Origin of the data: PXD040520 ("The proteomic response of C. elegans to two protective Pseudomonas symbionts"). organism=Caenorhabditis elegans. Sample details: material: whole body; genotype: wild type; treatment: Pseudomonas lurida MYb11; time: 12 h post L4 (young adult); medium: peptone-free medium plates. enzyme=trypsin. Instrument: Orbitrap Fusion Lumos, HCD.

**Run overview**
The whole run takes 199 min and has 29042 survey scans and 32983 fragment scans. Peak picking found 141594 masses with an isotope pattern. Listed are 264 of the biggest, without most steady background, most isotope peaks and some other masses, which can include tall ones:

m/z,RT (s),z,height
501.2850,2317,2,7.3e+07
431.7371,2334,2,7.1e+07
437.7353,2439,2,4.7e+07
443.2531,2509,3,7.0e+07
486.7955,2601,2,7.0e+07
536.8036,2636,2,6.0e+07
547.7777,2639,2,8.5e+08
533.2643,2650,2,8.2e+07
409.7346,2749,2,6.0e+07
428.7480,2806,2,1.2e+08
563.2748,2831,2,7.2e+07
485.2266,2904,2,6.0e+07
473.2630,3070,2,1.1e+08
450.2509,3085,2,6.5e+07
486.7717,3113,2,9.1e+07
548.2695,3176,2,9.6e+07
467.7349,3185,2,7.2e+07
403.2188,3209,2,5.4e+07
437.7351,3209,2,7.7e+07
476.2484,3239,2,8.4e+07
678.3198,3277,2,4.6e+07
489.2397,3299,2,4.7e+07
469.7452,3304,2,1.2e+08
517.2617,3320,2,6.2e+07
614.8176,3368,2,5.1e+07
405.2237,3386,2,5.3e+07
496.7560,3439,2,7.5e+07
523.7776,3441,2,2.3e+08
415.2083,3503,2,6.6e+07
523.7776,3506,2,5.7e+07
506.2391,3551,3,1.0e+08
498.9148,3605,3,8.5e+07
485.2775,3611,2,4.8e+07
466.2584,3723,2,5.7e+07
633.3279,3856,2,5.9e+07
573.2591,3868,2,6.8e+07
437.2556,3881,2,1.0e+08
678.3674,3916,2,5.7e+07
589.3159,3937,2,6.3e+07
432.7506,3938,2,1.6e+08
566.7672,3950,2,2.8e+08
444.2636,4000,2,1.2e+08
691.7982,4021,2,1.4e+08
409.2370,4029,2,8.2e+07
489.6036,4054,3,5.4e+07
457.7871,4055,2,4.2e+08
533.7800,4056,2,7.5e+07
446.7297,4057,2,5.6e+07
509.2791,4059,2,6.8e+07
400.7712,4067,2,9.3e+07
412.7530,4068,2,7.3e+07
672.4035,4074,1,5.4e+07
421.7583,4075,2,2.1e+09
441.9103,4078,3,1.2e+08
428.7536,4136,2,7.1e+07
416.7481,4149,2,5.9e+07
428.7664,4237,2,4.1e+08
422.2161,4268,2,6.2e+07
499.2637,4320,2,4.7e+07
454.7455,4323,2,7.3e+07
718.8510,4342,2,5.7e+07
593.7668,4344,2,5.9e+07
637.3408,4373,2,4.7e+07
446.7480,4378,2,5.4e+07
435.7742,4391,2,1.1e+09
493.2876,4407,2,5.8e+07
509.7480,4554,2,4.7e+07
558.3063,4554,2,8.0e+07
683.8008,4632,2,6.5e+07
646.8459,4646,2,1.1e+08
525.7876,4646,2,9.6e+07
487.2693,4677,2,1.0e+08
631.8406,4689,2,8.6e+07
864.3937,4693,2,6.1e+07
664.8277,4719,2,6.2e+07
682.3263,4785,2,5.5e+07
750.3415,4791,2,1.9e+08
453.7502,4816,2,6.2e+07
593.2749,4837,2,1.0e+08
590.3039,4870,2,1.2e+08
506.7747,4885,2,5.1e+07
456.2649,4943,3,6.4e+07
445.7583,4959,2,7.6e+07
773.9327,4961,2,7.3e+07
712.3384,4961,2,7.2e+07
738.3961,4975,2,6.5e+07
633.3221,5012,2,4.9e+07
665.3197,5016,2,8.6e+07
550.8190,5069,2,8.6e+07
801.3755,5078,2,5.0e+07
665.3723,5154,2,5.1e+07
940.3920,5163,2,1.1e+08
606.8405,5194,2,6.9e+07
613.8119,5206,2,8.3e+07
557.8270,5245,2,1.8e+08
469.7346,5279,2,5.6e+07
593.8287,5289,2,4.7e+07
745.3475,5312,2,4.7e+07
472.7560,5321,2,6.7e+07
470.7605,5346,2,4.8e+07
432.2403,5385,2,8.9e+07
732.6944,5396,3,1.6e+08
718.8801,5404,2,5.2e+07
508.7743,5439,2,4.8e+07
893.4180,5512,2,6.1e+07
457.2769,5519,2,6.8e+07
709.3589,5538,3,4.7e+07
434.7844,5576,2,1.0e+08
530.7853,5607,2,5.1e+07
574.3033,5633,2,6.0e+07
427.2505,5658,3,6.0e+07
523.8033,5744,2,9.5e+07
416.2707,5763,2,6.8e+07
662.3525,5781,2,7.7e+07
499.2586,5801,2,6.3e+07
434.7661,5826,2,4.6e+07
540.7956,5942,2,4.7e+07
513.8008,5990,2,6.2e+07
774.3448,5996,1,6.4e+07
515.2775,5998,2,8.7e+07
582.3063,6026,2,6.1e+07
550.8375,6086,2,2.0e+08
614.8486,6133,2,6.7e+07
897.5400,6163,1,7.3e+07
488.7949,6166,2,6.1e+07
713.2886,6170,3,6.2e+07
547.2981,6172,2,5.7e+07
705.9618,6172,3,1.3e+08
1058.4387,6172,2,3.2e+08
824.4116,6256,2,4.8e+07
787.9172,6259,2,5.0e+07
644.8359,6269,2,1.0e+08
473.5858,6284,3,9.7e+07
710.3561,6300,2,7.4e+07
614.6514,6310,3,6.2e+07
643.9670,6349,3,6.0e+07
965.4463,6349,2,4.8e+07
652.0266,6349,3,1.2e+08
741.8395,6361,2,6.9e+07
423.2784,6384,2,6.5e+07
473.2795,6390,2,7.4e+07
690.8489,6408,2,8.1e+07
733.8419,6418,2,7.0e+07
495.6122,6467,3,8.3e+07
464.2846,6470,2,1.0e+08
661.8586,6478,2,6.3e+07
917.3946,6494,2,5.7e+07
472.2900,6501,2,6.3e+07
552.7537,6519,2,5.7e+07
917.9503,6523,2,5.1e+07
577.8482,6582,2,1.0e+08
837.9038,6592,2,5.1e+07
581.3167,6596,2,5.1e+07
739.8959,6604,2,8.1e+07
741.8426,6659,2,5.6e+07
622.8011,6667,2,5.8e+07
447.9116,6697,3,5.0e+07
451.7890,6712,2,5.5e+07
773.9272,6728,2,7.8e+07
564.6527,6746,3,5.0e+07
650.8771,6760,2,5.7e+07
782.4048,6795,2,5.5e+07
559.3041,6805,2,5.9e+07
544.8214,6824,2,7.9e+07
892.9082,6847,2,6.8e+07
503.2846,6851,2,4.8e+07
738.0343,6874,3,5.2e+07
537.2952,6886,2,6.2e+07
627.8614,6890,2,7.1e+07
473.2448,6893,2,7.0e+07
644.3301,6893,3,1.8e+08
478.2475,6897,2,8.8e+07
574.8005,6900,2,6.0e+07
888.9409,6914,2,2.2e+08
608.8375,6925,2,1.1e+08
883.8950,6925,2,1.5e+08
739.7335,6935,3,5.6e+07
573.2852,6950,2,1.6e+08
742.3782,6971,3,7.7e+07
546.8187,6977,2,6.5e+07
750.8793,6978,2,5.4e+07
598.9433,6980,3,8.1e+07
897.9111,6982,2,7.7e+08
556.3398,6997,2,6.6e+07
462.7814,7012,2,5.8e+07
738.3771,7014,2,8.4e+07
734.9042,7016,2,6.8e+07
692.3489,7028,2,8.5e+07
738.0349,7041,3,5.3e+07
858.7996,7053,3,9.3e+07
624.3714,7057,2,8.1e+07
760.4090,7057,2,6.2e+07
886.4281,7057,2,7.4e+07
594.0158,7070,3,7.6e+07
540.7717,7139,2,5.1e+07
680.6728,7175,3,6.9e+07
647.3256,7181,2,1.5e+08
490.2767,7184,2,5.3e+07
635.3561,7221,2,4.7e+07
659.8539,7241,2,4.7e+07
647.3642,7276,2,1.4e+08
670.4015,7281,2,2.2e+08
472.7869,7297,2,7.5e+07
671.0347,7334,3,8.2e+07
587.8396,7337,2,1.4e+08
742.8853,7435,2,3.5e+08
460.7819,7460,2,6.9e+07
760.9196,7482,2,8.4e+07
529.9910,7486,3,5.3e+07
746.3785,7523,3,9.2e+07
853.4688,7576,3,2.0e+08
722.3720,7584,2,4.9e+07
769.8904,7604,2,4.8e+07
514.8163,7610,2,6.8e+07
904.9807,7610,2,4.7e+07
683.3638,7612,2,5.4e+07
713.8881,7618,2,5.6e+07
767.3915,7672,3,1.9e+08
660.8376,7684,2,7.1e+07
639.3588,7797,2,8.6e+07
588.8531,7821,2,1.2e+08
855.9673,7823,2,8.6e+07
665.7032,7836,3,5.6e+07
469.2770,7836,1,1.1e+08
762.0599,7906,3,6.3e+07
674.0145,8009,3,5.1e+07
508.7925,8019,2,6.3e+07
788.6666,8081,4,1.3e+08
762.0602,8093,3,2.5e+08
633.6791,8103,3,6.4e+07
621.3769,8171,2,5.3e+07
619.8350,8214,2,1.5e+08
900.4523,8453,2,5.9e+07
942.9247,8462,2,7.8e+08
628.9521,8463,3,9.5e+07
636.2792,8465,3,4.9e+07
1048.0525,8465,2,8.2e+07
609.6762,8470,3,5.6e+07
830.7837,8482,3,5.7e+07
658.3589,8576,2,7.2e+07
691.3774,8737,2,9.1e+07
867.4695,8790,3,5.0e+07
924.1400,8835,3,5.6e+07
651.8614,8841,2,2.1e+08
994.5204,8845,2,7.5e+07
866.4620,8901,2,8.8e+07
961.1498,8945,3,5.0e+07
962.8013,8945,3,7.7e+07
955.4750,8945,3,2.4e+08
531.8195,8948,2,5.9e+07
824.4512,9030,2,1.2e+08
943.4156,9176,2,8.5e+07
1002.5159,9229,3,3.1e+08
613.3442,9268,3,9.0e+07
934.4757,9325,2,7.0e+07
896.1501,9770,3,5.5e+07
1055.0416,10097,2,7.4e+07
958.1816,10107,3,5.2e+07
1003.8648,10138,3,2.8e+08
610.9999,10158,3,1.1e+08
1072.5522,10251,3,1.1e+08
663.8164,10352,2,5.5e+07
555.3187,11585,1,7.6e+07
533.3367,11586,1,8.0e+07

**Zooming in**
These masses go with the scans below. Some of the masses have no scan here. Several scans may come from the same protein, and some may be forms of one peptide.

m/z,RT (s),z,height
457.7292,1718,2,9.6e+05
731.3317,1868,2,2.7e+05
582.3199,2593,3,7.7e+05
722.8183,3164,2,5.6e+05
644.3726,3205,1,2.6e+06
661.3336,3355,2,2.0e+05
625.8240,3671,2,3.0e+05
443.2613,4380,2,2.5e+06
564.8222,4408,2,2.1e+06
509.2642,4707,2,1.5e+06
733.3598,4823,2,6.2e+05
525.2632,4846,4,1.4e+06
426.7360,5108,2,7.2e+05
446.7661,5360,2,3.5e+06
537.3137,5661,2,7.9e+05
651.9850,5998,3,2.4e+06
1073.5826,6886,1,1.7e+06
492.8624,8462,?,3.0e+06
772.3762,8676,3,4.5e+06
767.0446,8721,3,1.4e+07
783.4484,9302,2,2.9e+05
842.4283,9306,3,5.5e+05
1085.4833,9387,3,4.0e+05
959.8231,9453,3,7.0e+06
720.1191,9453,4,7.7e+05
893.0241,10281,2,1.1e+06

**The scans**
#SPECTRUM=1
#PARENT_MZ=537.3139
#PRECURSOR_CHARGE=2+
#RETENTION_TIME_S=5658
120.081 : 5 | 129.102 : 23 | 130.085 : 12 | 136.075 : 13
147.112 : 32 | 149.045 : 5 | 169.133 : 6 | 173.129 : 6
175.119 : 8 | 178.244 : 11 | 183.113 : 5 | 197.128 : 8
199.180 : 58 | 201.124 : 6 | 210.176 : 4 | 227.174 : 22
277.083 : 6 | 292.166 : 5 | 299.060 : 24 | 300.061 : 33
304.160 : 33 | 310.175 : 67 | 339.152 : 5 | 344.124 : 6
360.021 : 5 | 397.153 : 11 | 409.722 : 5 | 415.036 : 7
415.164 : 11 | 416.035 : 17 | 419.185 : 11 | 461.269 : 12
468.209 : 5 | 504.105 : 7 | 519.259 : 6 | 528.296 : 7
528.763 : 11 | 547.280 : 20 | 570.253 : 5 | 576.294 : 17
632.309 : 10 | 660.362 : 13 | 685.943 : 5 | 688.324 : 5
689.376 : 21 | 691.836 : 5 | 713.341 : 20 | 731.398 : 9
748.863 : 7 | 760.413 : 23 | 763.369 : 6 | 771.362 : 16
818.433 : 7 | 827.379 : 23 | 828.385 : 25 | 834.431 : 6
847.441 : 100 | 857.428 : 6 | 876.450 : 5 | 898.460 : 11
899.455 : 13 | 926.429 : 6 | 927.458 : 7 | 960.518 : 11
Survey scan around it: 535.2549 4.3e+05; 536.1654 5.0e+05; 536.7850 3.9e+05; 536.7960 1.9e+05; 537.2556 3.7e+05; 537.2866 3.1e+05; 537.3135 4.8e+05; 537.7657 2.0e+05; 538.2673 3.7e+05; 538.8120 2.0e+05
Ions assigned: 129.102: y1-H2O, 130.085: y1-NH3, 147.112: y1, 199.180: a2, 227.174: b2, 461.269: y4, 528.296: parent-H2O++, 576.294: y5, 689.376: y6, 760.413: y7, 847.441: y8, 960.518: y9
Top hit: LLSAIDSNLK
P(correct): 0.99
Source protein: Probable ATP-dependent RNA helicase DDX52 (ddx-52, Q21736)

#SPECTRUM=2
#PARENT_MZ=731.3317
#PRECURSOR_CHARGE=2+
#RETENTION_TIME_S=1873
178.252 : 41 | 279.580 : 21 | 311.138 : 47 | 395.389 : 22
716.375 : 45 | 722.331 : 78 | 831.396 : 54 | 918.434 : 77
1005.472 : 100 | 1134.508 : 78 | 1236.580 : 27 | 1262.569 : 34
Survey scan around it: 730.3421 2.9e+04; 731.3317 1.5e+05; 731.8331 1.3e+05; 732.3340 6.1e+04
Ions assigned: 311.138: b3-NH3, 716.375: y6, 722.331: parent-H2O++, 831.396: y7, 918.434: y8, 1005.472: y9, 1134.508: y10, 1262.569: y11
Top hit: QAQESSDANLNER
P(correct): 0.99
Source protein: Ras GTPase-activating protein-binding protein gtbp-1 (gtbp-1, Q21351)

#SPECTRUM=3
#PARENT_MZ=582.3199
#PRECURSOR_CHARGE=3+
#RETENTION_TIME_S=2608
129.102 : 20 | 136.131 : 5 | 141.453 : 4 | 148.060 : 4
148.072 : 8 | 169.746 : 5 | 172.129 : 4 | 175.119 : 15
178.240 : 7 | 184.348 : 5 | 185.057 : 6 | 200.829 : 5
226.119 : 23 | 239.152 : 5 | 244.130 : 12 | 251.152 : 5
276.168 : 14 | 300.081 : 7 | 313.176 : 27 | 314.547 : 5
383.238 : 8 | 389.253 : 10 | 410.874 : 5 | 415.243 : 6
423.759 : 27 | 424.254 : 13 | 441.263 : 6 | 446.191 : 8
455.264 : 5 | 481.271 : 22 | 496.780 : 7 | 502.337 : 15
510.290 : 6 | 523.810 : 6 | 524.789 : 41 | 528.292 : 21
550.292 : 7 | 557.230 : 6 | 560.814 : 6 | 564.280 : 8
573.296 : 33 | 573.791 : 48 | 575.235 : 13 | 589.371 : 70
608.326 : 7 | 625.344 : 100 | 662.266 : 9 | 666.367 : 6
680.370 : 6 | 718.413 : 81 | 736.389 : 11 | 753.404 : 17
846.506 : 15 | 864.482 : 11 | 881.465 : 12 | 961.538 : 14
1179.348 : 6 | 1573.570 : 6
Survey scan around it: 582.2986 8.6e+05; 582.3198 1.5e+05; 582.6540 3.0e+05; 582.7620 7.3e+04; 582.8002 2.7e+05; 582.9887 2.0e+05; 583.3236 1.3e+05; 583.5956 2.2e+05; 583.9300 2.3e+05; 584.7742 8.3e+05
Ions assigned: 175.119: y1, 313.176: y5++, 455.264: b4, 496.780: b9++, 524.789: y9-NH3++, 528.292: y4, 560.814: b10++, 608.326: y5-NH3, 625.344: y5, 680.370: b6, 753.404: y6, 881.465: y7
Top hit: TPQKPQLAQQPPQQR
P(correct): 0.99
Source protein: Ras GTPase-activating protein-binding protein gtbp-1 (gtbp-1, Q21351)

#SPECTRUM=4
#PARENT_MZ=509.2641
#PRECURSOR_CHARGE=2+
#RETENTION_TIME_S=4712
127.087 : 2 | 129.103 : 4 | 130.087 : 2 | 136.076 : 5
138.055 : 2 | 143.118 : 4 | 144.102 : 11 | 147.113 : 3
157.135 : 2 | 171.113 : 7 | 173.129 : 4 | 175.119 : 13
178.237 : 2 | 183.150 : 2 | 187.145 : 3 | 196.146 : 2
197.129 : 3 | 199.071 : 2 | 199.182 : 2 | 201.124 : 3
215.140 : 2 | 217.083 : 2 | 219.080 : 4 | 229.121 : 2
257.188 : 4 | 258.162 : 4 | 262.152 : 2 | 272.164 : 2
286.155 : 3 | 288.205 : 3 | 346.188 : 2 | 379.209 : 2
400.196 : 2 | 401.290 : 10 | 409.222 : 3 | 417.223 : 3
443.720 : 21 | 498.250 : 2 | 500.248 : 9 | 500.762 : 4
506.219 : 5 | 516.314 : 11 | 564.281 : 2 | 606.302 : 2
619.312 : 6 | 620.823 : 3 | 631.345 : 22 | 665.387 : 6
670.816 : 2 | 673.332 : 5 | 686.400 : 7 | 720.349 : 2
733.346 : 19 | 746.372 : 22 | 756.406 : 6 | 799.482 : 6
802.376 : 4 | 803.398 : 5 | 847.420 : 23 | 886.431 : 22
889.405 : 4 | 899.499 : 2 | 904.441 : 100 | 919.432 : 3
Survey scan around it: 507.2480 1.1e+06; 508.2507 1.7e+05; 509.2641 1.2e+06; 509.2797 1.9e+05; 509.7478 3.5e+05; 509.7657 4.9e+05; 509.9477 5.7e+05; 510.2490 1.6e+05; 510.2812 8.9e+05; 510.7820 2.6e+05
Ions assigned: 143.118: a2, 171.113: b2, 175.119: y1, 199.071: TD-H2O internal, 201.124: DL-CO internal, 217.083: TD internal, 229.121: DL internal, 272.164: b3, 288.205: y2, 401.290: y3, 443.720: y8-H2O++, 516.314: y4, 631.345: y5, 746.372: y6, 847.420: y7, 886.431: y8-H2O, 904.441: y8
Top hit: IGTDDDLIR
P(correct): 0.99
Source protein: Endonuclease/exonuclease/phosphatase family protein (C01B10.3, Q17543)

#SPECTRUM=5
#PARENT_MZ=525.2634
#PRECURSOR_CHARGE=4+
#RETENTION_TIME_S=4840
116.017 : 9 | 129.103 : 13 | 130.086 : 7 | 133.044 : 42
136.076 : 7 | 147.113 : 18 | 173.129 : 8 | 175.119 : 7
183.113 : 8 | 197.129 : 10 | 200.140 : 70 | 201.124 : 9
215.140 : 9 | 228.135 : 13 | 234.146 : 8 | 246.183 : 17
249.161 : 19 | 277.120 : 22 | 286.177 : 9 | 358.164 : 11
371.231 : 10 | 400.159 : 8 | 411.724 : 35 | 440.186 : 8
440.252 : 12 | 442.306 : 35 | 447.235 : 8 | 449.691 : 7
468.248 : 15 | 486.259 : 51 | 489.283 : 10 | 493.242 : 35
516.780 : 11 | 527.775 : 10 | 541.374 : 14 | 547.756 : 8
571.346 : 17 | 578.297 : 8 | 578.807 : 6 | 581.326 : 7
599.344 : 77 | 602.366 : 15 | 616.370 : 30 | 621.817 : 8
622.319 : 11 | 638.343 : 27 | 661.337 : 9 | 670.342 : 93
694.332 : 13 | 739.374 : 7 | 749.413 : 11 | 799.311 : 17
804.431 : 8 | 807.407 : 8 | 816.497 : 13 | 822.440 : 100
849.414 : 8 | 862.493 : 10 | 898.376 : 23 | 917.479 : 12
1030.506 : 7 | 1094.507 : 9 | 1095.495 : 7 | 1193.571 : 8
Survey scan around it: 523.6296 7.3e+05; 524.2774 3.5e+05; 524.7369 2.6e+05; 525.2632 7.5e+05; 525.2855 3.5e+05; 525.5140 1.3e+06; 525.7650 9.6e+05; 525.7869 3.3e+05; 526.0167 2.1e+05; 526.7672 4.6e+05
Ions assigned: 129.103: y1-H2O, 130.086: y1-NH3, 133.044: imm(C(cam)), 147.113: y1, 173.129: y3++, 246.183: y2, 358.164: LED internal, 371.231: b3, 442.306: y4, 447.235: y12+++, 468.248: b4-H2O, 486.259: b4, 493.242: y17++++, 527.775: y9++, 541.374: y5, 571.346: a5, 578.297: y10++, 599.344: b5, 621.817: y11++, 622.319: y11++ isotope, 638.343: y12-CH4SO++, 661.337: y12-H2O++, 670.342: y12++, 917.479: y8
Top hit: KLEDIC(+57.02)PSTHNM(+15.99)DVPVVK
P(correct): 0.99
Source protein: Eukaryotic translation initiation factor 5A-1 (iff-1, P34563) (or a close relative)

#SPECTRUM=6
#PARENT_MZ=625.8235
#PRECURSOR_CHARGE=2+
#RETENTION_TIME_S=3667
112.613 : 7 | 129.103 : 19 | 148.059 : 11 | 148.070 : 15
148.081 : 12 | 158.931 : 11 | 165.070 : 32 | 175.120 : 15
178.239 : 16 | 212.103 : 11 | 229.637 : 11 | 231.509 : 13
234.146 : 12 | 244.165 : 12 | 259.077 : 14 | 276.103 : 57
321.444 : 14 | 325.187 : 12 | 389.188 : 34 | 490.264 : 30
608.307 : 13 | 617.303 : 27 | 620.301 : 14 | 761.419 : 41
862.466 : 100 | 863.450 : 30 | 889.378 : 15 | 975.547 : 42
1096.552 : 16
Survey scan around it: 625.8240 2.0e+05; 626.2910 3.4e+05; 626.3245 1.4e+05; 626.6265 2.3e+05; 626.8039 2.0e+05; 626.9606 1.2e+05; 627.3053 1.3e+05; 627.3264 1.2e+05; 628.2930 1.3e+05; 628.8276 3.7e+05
Ions assigned: 129.103: y1-H2O, 212.103: b2-CH4SO, 259.077: b2-NH3, 276.103: b2, 325.187: b3-CH4SO, 389.188: b3, 490.264: y4, 761.419: y7, 862.466: y8, 975.547: y9
Top hit: M(+15.99)QITSALTQNK
P(correct): 0.90
Source protein: Ras GTPase-activating protein-binding protein gtbp-1 (gtbp-1, Q21351)

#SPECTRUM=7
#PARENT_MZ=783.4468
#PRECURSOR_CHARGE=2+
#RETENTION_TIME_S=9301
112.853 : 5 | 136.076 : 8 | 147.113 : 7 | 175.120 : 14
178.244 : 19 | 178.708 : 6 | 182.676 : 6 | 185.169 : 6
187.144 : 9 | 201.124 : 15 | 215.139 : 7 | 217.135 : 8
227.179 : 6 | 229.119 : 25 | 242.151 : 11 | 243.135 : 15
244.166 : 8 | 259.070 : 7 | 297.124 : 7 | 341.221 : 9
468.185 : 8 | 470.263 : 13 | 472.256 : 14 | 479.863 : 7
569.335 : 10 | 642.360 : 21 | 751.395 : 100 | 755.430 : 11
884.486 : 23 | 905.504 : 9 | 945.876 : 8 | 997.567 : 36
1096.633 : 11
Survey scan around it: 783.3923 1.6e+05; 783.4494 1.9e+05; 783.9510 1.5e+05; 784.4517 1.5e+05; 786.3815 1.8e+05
Ions assigned: 147.113: y1, 201.124: a2, 215.139: IE-CO internal, 229.119: b2, 242.151: IQ internal, 243.135: IE internal, 244.166: y2, 341.221: IQV internal, 470.263: b4, 472.256: y4, 569.335: b5, 642.360: y6, 755.430: y7, 884.486: y8, 997.567: y9, 1096.633: y10
Top hit: DIIQVIELGINNPK
P(correct): 0.99
Source protein: Fanconi anemia group I protein (CELE_D2030.3, P90790)

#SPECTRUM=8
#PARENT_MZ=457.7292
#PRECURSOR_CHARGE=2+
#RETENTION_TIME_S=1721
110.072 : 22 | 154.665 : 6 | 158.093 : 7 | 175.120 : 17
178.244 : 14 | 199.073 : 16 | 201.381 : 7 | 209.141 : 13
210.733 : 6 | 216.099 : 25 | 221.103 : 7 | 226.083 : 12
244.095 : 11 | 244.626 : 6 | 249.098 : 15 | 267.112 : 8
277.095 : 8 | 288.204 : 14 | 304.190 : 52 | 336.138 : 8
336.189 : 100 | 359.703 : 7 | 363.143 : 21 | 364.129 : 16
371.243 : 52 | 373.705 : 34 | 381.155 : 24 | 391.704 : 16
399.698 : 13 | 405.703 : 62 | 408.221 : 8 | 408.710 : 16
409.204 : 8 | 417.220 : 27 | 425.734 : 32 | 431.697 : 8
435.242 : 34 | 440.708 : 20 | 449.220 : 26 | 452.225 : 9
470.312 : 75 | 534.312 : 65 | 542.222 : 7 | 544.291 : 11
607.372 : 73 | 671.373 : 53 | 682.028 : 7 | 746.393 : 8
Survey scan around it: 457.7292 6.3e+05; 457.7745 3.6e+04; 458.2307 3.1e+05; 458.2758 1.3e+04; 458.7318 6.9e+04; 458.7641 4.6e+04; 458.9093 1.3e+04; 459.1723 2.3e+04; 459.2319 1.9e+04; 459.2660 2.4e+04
Ions assigned: 110.072: imm(H), 158.093: y1-NH3, 175.120: y1, 216.099: a2, 226.083: b2-H2O, 244.095: b2, 249.098: EH-H2O internal, 267.112: EH internal, 288.204: y2, 304.190: y5-CH4SO++, 336.189: y5++, 363.143: b3-H2O, 364.129: b3-NH3, 371.243: y3-CH4SO, 381.155: b3, 391.704: y6-H2O++, 425.734: parent-CH4SO++, 435.242: y3, 449.220: parent-NH3++, 470.312: y4-CH4SO, 534.312: y4, 607.372: y5-CH4SO, 671.373: y5
Top hit: NEHVM(+15.99)IR
P(correct): 0.99
Source protein: Eukaryotic translation initiation factor 5A-1 (iff-1, P34563)

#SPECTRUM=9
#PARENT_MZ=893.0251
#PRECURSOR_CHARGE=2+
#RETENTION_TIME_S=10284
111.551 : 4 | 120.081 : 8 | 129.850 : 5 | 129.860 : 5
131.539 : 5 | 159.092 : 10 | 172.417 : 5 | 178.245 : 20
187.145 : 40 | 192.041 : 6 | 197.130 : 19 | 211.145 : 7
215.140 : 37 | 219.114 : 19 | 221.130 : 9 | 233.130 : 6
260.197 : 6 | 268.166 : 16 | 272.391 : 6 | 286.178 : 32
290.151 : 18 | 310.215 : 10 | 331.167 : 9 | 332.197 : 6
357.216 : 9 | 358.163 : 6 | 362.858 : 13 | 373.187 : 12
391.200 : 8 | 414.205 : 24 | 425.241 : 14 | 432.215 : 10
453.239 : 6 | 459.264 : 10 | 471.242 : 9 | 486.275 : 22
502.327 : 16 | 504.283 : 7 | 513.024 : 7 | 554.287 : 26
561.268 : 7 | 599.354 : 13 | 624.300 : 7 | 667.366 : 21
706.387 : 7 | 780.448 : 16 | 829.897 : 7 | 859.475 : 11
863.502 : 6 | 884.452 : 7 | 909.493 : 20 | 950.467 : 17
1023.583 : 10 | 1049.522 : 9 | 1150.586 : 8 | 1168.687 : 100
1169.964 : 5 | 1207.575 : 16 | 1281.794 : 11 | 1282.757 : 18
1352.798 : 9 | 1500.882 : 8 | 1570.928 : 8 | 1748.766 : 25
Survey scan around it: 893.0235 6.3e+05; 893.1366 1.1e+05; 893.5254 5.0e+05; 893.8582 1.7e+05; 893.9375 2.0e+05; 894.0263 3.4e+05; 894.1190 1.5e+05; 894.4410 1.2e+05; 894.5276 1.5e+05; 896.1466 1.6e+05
Ions assigned: 120.081: imm(F), 187.145: a2, 197.130: b2-H2O, 211.145: LP internal, 215.140: b2, 219.114: AF internal, 260.197: y2, 268.166: b3-H2O, 286.178: b3, 290.151: AFA internal, 310.215: LPV internal, 332.197: LAF internal, 358.163: IDE internal, 425.241: PVID internal, 486.275: b5-H2O, 502.327: y4, 504.283: b5, 554.287: PVIDE internal, 599.354: b6-H2O, 667.366: PVIDEI internal, 859.475: y7, 1023.583: b10-H2O, 1168.687: y10, 1352.798: y12, 1570.928: y14
Top hit: TLAFALPVIDEILELK
P(correct): 0.99
Source protein: Probable ATP-dependent RNA helicase DDX52 (ddx-52, Q21736)

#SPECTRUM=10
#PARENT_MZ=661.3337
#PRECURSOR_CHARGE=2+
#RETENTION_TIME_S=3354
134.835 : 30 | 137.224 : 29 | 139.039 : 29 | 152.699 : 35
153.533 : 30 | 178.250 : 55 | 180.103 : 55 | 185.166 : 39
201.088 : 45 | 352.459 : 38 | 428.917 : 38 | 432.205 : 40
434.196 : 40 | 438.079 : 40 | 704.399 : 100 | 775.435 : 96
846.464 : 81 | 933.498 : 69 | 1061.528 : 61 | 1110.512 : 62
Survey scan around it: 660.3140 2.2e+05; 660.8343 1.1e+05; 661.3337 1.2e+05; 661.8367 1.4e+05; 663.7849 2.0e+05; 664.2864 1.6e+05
Ions assigned: 201.088: b2, 432.205: y5-NH3, 704.399: y8, 775.435: y9, 846.464: y10, 933.498: y11
Top hit: EASTSAAAALSAGSK
P(correct): 0.90
Source protein: Copine family protein 2 (cpna-2, Q09221)

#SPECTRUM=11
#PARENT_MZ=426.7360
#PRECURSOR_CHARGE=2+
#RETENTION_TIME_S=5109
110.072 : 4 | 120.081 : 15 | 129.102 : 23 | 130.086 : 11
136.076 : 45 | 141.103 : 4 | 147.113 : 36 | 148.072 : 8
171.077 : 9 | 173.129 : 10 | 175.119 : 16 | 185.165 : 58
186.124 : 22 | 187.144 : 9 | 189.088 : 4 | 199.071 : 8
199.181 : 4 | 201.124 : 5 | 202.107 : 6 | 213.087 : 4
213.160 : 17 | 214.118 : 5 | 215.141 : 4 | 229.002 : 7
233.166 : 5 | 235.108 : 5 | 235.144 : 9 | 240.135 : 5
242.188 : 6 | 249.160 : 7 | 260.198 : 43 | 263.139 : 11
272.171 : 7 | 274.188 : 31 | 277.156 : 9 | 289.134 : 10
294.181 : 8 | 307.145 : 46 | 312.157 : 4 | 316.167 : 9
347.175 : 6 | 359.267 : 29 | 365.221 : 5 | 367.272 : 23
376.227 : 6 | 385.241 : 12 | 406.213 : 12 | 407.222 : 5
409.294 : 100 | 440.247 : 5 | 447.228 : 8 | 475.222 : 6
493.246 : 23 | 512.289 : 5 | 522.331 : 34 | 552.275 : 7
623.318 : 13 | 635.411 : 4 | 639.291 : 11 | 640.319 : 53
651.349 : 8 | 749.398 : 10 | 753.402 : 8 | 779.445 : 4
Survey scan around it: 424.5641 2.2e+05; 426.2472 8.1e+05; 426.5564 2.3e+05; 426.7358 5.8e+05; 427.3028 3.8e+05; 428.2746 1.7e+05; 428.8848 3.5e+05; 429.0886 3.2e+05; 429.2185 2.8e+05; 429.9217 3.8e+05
Ions assigned: 120.081: imm(F), 129.102: y1-H2O, 130.086: y1-NH3, 147.113: y1, 185.165: a2, 213.160: b2, 289.134: y2-H2O, 307.145: y2, 406.213: y3, 493.246: y4, 640.319: y5, 753.402: y6
Top hit: VLFSVC(+57.02)K
P(correct): 0.99
Source protein: Exosome complex component RRP46 homolog (crn-5, G5EG59)

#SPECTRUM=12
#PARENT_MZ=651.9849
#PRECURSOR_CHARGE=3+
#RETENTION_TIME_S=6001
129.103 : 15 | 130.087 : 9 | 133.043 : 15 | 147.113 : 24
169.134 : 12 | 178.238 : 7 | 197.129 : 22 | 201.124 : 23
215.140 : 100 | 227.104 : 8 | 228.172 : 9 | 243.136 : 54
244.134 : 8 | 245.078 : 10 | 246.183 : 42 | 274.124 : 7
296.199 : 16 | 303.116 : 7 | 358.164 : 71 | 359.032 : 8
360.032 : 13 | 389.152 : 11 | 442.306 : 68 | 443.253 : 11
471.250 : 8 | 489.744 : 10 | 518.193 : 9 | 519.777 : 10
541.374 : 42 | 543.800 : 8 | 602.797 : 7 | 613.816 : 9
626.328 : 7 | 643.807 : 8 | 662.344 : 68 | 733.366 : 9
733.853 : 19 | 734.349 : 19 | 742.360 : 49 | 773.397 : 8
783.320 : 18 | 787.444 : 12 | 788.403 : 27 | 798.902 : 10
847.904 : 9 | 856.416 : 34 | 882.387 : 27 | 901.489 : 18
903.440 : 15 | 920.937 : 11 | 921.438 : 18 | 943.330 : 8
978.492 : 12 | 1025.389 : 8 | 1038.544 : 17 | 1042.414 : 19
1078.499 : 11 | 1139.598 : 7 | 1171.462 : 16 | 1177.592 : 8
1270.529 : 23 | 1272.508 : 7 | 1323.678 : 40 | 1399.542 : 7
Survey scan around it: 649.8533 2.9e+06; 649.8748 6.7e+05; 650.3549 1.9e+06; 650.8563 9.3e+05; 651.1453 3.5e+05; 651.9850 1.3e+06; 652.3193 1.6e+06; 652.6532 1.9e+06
Compared with scan 5, the neutral mass is about 144.09 Da lighter. The peaks in common include that scan's y1, y2, y4 and y5.
Ions assigned: 129.103: y1-H2O, 130.087: y1-NH3, 133.043: imm(C(cam)), 147.113: y1, 169.134: VP-CO internal, 197.129: VP internal, 215.140: a2, 228.172: y2-H2O, 243.136: b2, 245.078: ED internal, 246.183: y2, 274.124: IC(+57.02) internal, 296.199: VPV internal, 358.164: b3, 389.152: DIC(+57.02) internal, 442.306: y4, 443.253: a4, 471.250: b4, 518.193: EDIC(+57.02) internal, 519.777: y9++, 541.374: y5, 613.816: y11++, 662.344: y12++, 733.853: y13-NH3++, 734.349: y13-NH3++ isotope, 742.360: y13++, 787.444: y7, 798.902: y14++, 847.904: y15-NH3++, 856.416: y15++, 901.489: y8, 920.937: y16++, 921.438: y16++ isotope, 1038.544: y9, 1139.598: y10, 1323.678: y12
Top hit: LEDIC(+57.02)PSTHNMDVPVVK
P(correct): 0.99
Source protein: Eukaryotic translation initiation factor 5A-1 (iff-1, P34563) (or a close relative)

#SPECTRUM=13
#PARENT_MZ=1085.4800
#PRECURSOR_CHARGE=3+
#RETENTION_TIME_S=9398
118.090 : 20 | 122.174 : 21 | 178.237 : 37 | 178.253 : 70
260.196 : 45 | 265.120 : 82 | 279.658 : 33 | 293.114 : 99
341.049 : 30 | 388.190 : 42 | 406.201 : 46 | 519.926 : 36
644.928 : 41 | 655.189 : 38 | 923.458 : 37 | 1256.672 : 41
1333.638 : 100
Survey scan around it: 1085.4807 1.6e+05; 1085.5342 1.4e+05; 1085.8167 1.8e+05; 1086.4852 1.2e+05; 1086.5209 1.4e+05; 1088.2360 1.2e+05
Ions assigned: 260.196: y2, 265.120: a2, 293.114: b2, 388.190: b3-H2O, 406.201: b3, 1333.638: y11
Top hit: EYILMSIEDGFC(+57.02)SLM(+15.99)DPESC(+57.02)ELKDDLK selected as M+1
P(correct): 0.30
Next best: EYILM(+15.99)SIEDGFC(+57.02)SLMDPESC(+57.02)ELKDDLK selected as M+1 (0.25)
Source protein: Eukaryotic translation initiation factor 5A-1 (iff-1, P34563), if the peptide is right

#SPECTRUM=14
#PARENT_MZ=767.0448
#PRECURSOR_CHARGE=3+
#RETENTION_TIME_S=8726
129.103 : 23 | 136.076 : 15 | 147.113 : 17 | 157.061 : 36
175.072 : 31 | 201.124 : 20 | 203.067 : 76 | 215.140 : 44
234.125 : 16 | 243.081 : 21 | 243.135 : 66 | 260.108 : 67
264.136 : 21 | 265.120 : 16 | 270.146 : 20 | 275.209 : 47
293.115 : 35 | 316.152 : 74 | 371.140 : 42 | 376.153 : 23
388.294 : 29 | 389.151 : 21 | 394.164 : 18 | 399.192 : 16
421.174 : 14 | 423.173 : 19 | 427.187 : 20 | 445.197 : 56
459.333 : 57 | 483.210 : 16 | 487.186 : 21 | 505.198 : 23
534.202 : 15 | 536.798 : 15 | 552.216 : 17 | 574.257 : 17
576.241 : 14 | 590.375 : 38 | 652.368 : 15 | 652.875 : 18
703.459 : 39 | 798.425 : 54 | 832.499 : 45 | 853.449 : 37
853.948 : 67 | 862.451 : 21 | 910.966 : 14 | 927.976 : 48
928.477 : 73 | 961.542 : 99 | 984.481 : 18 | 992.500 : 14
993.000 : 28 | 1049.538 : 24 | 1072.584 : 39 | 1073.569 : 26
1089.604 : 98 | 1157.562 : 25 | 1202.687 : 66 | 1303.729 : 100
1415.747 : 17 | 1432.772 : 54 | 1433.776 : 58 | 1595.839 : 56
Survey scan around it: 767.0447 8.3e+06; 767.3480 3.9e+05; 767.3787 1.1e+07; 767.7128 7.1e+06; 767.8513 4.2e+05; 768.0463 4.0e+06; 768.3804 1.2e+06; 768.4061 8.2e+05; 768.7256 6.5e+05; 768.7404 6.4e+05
Ions assigned: 129.103: y1-H2O, 136.076: imm(Y), 147.113: y1, 175.072: a2, 203.067: b2, 215.140: TL internal, 243.135: LE internal, 260.108: MQ internal, 265.120: YE-CO internal, 275.209: y2, 293.115: YE internal, 316.152: b3, 371.140: EMQ-H2O internal, 376.153: YET-H2O internal, 388.294: y3, 389.151: EMQ internal, 394.164: YET internal, 421.174: QYE internal, 423.173: MQY internal, 427.187: b4-H2O, 445.197: b4, 459.333: y4, 536.798: y9-NH3++, 552.216: EMQY internal, 576.241: b5, 590.375: y5, 652.368: y11++, 652.875: y11++ isotope, 703.459: y6, 798.425: y13++, 832.499: y7, 853.449: y14-H2O++, 853.948: y14-NH3++, 862.451: y14++, 927.976: y15++, 928.477: y15++ isotope, 961.542: y8, 992.500: y16++, 993.000: y16++ isotope, 1072.584: y9-NH3, 1089.604: y9, 1202.687: y10, 1303.729: y11, 1415.747: y12-NH3, 1432.772: y12, 1433.776: y12 isotope, 1595.839: y13
Top hit: SDLEMQYETLQEELMALKK
P(correct): 0.99
Source protein: Keratin, type I cytoskeletal 9 (KRT9, P35527, Homo sapiens) (or a close relative), a common contaminant

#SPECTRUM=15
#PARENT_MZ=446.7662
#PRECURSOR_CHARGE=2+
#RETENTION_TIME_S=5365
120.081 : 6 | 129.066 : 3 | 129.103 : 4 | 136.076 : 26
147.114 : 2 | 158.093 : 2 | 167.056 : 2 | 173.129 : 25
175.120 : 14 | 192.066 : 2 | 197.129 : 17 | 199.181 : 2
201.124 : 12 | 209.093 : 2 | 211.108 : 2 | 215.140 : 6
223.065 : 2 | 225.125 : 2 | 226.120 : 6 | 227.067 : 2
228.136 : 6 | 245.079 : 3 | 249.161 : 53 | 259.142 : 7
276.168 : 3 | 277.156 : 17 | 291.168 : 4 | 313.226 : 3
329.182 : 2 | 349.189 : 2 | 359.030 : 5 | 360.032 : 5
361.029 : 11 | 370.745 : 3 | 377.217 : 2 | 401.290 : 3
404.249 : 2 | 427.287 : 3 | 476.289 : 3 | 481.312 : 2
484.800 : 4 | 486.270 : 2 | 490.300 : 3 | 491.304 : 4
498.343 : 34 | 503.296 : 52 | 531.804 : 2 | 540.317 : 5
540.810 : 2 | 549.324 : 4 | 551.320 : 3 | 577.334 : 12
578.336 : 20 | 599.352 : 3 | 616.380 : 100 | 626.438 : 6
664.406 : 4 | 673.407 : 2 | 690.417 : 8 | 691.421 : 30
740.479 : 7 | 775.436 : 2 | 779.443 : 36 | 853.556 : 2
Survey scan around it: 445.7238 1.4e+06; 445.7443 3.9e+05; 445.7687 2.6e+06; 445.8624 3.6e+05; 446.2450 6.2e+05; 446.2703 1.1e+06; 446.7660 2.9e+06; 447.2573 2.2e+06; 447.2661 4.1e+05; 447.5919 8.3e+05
Ions assigned: 136.076: imm(Y), 158.093: y1-NH3, 175.120: y1, 197.129: IT-H2O internal, 215.140: IT internal, 228.136: LGG internal, 249.161: a2, 259.142: b2-H2O, 276.168: y2, 277.156: b2, 329.182: GGIT internal, 486.270: b5-H2O, 503.296: y5, 599.352: b6-H2O, 616.380: y6, 779.443: y7
Top hit: IYLGGITR
P(correct): 0.95
Source protein: Ras GTPase-activating protein-binding protein gtbp-1 (gtbp-1, Q21351)

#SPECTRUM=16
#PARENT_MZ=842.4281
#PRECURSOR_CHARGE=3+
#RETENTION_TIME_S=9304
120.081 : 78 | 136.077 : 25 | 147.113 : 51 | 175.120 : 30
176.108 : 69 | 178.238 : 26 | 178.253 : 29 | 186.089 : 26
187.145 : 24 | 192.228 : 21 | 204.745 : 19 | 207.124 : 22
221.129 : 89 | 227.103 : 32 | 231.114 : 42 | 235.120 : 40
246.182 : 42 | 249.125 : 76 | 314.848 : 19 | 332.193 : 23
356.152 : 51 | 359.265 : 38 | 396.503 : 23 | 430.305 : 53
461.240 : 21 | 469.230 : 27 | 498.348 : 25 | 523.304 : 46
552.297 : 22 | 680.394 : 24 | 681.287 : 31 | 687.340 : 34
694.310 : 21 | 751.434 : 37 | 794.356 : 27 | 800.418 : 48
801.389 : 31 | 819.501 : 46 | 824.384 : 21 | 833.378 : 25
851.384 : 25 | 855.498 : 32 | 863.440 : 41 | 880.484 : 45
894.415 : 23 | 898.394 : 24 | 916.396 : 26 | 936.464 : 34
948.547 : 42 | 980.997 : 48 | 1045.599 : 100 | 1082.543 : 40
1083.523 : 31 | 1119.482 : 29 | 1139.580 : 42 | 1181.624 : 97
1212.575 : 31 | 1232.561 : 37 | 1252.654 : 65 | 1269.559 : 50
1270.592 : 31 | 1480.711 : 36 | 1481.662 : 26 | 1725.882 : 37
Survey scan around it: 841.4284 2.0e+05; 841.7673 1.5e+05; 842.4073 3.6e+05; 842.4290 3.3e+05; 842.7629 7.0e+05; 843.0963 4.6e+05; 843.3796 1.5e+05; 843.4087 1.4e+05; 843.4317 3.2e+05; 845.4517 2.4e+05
Ions assigned: 120.081: imm(F), 147.113: y1, 221.129: a2, 231.114: b2-H2O, 246.182: y2, 249.125: b2, 359.265: y3, 430.305: y4, 461.240: EIFA internal, 469.230: PEEI internal, 523.304: y9++, 687.340: PEEIFA internal, 800.418: b7, 819.501: y7, 863.440: y16++, 948.547: y8, 1045.599: y9, 1082.543: y20++, 1083.523: b10, 1212.575: b11, 1480.711: b14, 1725.882: y16
Top hit: FTIGFPHPEGEGPNPEEIFALVK
P(correct): 0.99
Source protein: Protein FRG1 homolog (frg-1, O18282)

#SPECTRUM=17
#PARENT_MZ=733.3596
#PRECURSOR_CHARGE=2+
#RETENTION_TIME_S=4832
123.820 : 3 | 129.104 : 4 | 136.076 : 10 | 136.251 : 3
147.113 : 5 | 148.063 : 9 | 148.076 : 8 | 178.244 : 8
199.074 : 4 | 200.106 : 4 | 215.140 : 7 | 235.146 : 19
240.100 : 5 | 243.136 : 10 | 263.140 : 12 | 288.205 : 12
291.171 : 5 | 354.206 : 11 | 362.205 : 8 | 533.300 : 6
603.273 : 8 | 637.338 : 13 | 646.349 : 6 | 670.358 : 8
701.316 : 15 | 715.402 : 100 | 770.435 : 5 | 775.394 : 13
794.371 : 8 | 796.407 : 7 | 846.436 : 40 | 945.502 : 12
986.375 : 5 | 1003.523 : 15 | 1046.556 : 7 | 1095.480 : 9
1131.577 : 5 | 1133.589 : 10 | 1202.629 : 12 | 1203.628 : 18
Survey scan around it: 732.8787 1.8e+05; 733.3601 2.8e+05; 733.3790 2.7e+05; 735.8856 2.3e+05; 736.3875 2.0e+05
Ions assigned: 288.205: y2, 646.349: y6, 775.394: y7, 846.436: y8, 945.502: y9, 1046.556: y10, 1133.589: y11
Top hit: GSTSSTVAEAATDLR
P(correct): 0.99
Source protein: Copine family protein 2 (cpna-2, Q09221)
Likely interfering peptide: YVAQSFVHGESLK, 2+, precursor 732.88. Ions: 147.113: y1, 263.140: b2, 670.358: y6, 1003.523: y9, 1131.577: y10, 1202.629: y11

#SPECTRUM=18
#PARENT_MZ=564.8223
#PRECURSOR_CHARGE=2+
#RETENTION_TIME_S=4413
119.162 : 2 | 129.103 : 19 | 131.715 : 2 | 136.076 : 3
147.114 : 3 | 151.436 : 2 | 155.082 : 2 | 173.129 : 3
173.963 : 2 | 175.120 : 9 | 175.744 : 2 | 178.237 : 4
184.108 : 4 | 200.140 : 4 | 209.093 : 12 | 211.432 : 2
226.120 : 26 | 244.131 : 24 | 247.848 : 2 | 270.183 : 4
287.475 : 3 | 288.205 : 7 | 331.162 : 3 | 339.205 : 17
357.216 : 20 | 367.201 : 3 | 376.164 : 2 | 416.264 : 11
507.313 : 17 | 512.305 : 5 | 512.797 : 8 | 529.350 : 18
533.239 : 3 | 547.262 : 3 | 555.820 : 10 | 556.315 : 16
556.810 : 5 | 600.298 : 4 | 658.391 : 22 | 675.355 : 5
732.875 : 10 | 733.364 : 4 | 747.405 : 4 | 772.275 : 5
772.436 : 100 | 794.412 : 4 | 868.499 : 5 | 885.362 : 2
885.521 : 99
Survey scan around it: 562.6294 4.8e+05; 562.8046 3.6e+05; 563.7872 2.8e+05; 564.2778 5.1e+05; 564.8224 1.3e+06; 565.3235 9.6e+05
Ions assigned: 175.120: y1, 226.120: b2-H2O, 244.131: b2, 288.205: y2, 339.205: b3-H2O, 357.216: b3, 416.264: y3, 507.313: y8++, 529.350: y4, 555.820: parent-H2O++, 556.315: parent-NH3++, 600.298: b5, 658.391: y5, 772.436: y6, 868.499: y7-NH3, 885.521: y7
Top hit: DKLNELQLR
P(correct): 0.99
Source protein: GOLD domain-containing protein (tmed-4, Q9U1Z4)

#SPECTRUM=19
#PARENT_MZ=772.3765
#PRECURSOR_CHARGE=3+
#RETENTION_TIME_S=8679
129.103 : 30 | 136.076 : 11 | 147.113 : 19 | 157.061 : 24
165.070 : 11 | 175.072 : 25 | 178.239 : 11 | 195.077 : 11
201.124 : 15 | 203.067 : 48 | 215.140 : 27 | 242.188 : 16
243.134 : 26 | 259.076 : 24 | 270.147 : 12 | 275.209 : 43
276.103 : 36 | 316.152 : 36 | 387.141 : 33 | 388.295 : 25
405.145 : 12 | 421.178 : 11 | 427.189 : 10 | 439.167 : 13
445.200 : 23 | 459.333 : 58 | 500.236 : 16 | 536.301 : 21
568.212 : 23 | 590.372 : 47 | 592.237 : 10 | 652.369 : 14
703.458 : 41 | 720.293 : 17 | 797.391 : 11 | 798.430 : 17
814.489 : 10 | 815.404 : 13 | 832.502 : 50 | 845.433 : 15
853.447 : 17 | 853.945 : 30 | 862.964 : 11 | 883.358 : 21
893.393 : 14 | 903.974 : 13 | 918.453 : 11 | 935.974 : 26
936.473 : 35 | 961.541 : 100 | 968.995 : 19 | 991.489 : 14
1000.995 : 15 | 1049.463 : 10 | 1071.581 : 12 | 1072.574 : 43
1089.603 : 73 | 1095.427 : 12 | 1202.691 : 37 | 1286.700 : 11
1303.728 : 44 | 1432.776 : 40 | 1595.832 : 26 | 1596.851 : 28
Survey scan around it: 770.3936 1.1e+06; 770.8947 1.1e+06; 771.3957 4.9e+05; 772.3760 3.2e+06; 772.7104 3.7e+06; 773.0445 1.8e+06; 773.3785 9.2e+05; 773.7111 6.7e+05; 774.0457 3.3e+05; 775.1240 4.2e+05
Relative to scan 14, this peptide measures about 16.00 Da heavier. Shared peaks include that scan's y8, y9, y10, y11, y11++, y12, y13 and y13++. Shifted by that mass, divided by the ion's charge: that scan's b5 to 592.237, y15++ to 935.974.
Ions assigned: 129.103: y1-H2O, 136.076: imm(Y), 147.113: y1, 175.072: a2, 203.067: b2, 215.140: TL internal, 242.188: LK internal, 243.134: LE internal, 275.209: y2, 276.103: M(+15.99)Q internal, 316.152: b3, 388.295: y3, 405.145: EM(+15.99)Q internal, 427.189: b4-H2O, 439.167: M(+15.99)QY internal, 445.200: b4, 459.333: y4, 500.236: LQEE internal, 536.301: y9-H2O++, 568.212: EM(+15.99)QY internal, 590.372: y5, 592.237: b5, 652.369: y11++, 703.458: y6, 720.293: b6, 798.430: y13++, 814.489: y7-H2O, 832.502: y7, 853.447: y14-H2O++, 853.945: y14-NH3++, 883.358: b7, 903.974: y15-CH4SO++, 935.974: y15++, 936.473: y15++ isotope, 961.541: y8, 991.489: y16-H2O++, 1071.581: y9-H2O, 1072.574: y9-NH3, 1089.603: y9, 1095.427: b9-H2O, 1202.691: y10, 1286.700: y11-NH3, 1303.728: y11, 1432.776: y12, 1595.832: y13
Top hit: SDLEM(+15.99)QYETLQEELMALKK
P(correct): 0.99
Source protein: Keratin, type I cytoskeletal 9 (KRT9, P35527, Homo sapiens) (or a close relative), a common contaminant

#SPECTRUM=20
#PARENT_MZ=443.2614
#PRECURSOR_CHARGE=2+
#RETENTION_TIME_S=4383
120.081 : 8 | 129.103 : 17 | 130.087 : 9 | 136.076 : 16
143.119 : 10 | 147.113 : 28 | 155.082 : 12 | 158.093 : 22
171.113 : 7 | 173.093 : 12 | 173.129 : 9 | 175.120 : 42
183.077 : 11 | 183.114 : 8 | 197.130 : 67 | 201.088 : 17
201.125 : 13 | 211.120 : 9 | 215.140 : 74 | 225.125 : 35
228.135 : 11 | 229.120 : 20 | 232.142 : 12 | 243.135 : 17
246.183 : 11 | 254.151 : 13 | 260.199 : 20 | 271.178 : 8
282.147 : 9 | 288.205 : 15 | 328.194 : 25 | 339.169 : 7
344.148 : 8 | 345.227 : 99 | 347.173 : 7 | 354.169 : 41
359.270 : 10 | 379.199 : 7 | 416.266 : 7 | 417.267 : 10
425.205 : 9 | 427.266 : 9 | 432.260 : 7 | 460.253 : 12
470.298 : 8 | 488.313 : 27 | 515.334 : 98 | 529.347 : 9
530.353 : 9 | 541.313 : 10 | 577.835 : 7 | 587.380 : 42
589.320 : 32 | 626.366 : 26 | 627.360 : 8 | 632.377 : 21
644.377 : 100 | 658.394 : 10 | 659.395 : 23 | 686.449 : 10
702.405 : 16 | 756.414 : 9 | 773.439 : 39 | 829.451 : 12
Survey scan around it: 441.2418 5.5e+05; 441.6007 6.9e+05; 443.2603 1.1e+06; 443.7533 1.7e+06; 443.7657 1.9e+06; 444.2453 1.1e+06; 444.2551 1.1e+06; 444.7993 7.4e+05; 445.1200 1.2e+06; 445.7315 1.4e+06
Compared with scan 18, the neutral mass is about 243.12 Da lighter. Recurring here: that scan's y1, y2, y3, y4 and y5.
Ions assigned: 158.093: y1-NH3, 175.120: y1, 228.135: b2, 271.178: y2-NH3, 288.205: y2, 339.169: b3-H2O, 416.266: y3, 529.347: y4, 658.394: y5
Top hit: LNELQLR
P(correct): 0.90
Source protein: GOLD domain-containing protein (tmed-4, Q9U1Z4)

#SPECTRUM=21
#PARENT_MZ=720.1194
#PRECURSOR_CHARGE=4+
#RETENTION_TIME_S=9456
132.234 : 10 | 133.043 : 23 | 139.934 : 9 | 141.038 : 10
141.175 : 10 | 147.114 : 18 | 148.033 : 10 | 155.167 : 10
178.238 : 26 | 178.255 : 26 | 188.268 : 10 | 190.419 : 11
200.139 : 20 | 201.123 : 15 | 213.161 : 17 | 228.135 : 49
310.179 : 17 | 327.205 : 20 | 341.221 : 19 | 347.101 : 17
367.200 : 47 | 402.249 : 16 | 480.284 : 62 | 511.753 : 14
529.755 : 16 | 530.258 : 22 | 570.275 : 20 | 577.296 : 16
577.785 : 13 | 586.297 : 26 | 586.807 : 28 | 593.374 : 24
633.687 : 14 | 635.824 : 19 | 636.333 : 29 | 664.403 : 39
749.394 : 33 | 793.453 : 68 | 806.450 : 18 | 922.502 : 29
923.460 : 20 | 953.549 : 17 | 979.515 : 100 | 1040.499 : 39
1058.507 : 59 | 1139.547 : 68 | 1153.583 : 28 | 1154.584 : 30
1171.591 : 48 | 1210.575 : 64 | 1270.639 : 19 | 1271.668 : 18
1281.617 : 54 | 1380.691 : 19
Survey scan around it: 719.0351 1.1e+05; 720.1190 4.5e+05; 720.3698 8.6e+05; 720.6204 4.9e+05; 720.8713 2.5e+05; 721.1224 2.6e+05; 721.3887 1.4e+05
Ions assigned: 133.043: imm(C(cam)), 147.114: y1, 200.139: VQ-CO internal, 213.161: VL internal, 228.135: VQ internal, 310.179: y2, 327.205: VQV internal, 341.221: LVQ internal, 347.101: C(+57.02)GE internal, 367.200: y3, 480.284: y4, 529.755: b10++, 570.275: y10++, 577.296: b11-H2O++, 577.785: b11-NH3++, 586.297: b11++, 593.374: y5, 635.824: b12++, 664.403: y6, 749.394: b14++, 793.453: y7, 922.502: y8, 979.515: y9, 1040.499: b10-H2O, 1058.507: b10, 1139.547: y10, 1153.583: b11-H2O, 1154.584: b11-NH3, 1171.591: b11, 1210.575: y11, 1270.639: b12, 1281.617: y12, 1380.691: y13
Top hit: EALEKDEGSVLVQVVAAC(+57.02)GEEAILGYK
P(correct): 0.99
Source protein: Eukaryotic translation initiation factor 5A-1 (iff-1, P34563)

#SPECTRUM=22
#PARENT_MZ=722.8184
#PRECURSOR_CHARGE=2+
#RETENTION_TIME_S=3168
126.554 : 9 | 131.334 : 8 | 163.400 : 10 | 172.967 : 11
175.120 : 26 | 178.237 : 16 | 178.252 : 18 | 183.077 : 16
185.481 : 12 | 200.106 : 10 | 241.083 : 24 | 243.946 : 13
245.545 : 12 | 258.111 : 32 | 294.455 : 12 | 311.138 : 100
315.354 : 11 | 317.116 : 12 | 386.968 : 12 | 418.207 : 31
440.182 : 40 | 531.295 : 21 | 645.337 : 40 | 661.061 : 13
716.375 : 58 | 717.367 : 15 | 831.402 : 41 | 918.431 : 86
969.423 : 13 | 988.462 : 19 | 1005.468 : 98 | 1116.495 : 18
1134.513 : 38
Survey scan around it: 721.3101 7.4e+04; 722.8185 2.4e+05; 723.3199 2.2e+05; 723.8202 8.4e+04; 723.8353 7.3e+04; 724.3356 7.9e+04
Relative to scan 2, the neutral mass is about 17.03 Da lighter. Recurring here: that scan's y6, y7, y8, y9 and y10.
Ions assigned: 175.120: y1, 183.077: b2, 200.106: AQ internal, 258.111: QE internal, 311.138: b3, 418.207: y3, 440.182: b4, 531.295: y4, 645.337: y5, 716.375: y6, 831.402: y7, 918.431: y8, 1005.468: y9, 1116.495: y10-H2O, 1134.513: y10
Top hit: (-17.03)-QAQESSDANLNER
P(correct): 0.99
Source protein: Ras GTPase-activating protein-binding protein gtbp-1 (gtbp-1, Q21351)

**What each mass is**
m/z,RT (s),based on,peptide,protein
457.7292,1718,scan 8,NEHVM(+15.99)IR,iff-1
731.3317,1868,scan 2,QAQESSDANLNER,gtbp-1
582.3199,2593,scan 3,TPQKPQLAQQPPQQR,gtbp-1
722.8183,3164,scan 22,(-17.03)-QAQESSDANLNER,gtbp-1
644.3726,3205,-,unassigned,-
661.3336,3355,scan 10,EASTSAAAALSAGSK,cpna-2
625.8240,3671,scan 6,M(+15.99)QITSALTQNK,gtbp-1
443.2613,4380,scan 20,LNELQLR,tmed-4
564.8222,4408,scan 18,DKLNELQLR,tmed-4
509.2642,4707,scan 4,IGTDDDLIR,C01B10.3
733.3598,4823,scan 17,GSTSSTVAEAATDLR,cpna-2
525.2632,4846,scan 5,KLEDIC(+57.02)PSTHNM(+15.99)DVPVVK,iff-1 (or a close relative)
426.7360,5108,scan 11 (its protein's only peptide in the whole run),VLFSVC(+57.02)K,crn-5 (rests on one peptide)
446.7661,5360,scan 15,IYLGGITR,gtbp-1
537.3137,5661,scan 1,LLSAIDSNLK,ddx-52
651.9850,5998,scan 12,LEDIC(+57.02)PSTHNMDVPVVK,iff-1 (or a close relative)
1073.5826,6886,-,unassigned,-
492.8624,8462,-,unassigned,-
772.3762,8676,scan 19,SDLEM(+15.99)QYETLQEELMALKK,"KRT9 of Homo sapiens (or a close relative), a contaminant"
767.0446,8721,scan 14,SDLEMQYETLQEELMALKK,"KRT9 of Homo sapiens (or a close relative), a contaminant"
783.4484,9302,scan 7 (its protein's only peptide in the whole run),DIIQVIELGINNPK,Fanconi anemia group I protein (P90790) (rests on one peptide)
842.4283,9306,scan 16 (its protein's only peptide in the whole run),FTIGFPHPEGEGPNPEEIFALVK,frg-1 (rests on one peptide)
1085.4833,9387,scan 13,EYILMSIEDGFC(+57.02)SLM(+15.99)DPESC(+57.02)ELKDDLK selected as M+1 (only a guess),"iff-1, if the peptide is right"
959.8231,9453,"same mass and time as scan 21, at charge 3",EALEKDEGSVLVQVVAAC(+57.02)GEEAILGYK,iff-1
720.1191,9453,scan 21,EALEKDEGSVLVQVVAAC(+57.02)GEEAILGYK,iff-1
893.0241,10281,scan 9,TLAFALPVIDEILELK,ddx-52

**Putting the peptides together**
- Scans 1 and 9: 2 peptides of Probable ATP-dependent RNA helicase DDX52 (ddx-52, Q21736). These scans cover residues 177-192 and 392-401 of its 581 residues.
- Scans 2, 3, 6, 15 and 22: 4 peptides of Ras GTPase-activating protein-binding protein gtbp-1 (gtbp-1, Q21351). These scans cover residues 1-11, 220-234, 314-326 and 328-335 of its 473 residues.
- Scans 5, 8, 12 and 21: 4 peptides of Eukaryotic translation initiation factor 5A-1 (iff-1, P34563). These scans cover residues 32-38, 72-89 and 130-156 of its 161 residues. 2 of the peptides could also come from a close relative. Scan 13 may belong here too.
- Scans 10 and 17: 2 peptides of Copine family protein 2 (cpna-2, Q09221). These scans cover residues 1246-1260 and 6728-6742 of its 7705 residues.
- Scans 18 and 20: 2 peptides of GOLD domain-containing protein (tmed-4, Q9U1Z4). These scans cover residues 135-143 of its 211 residues.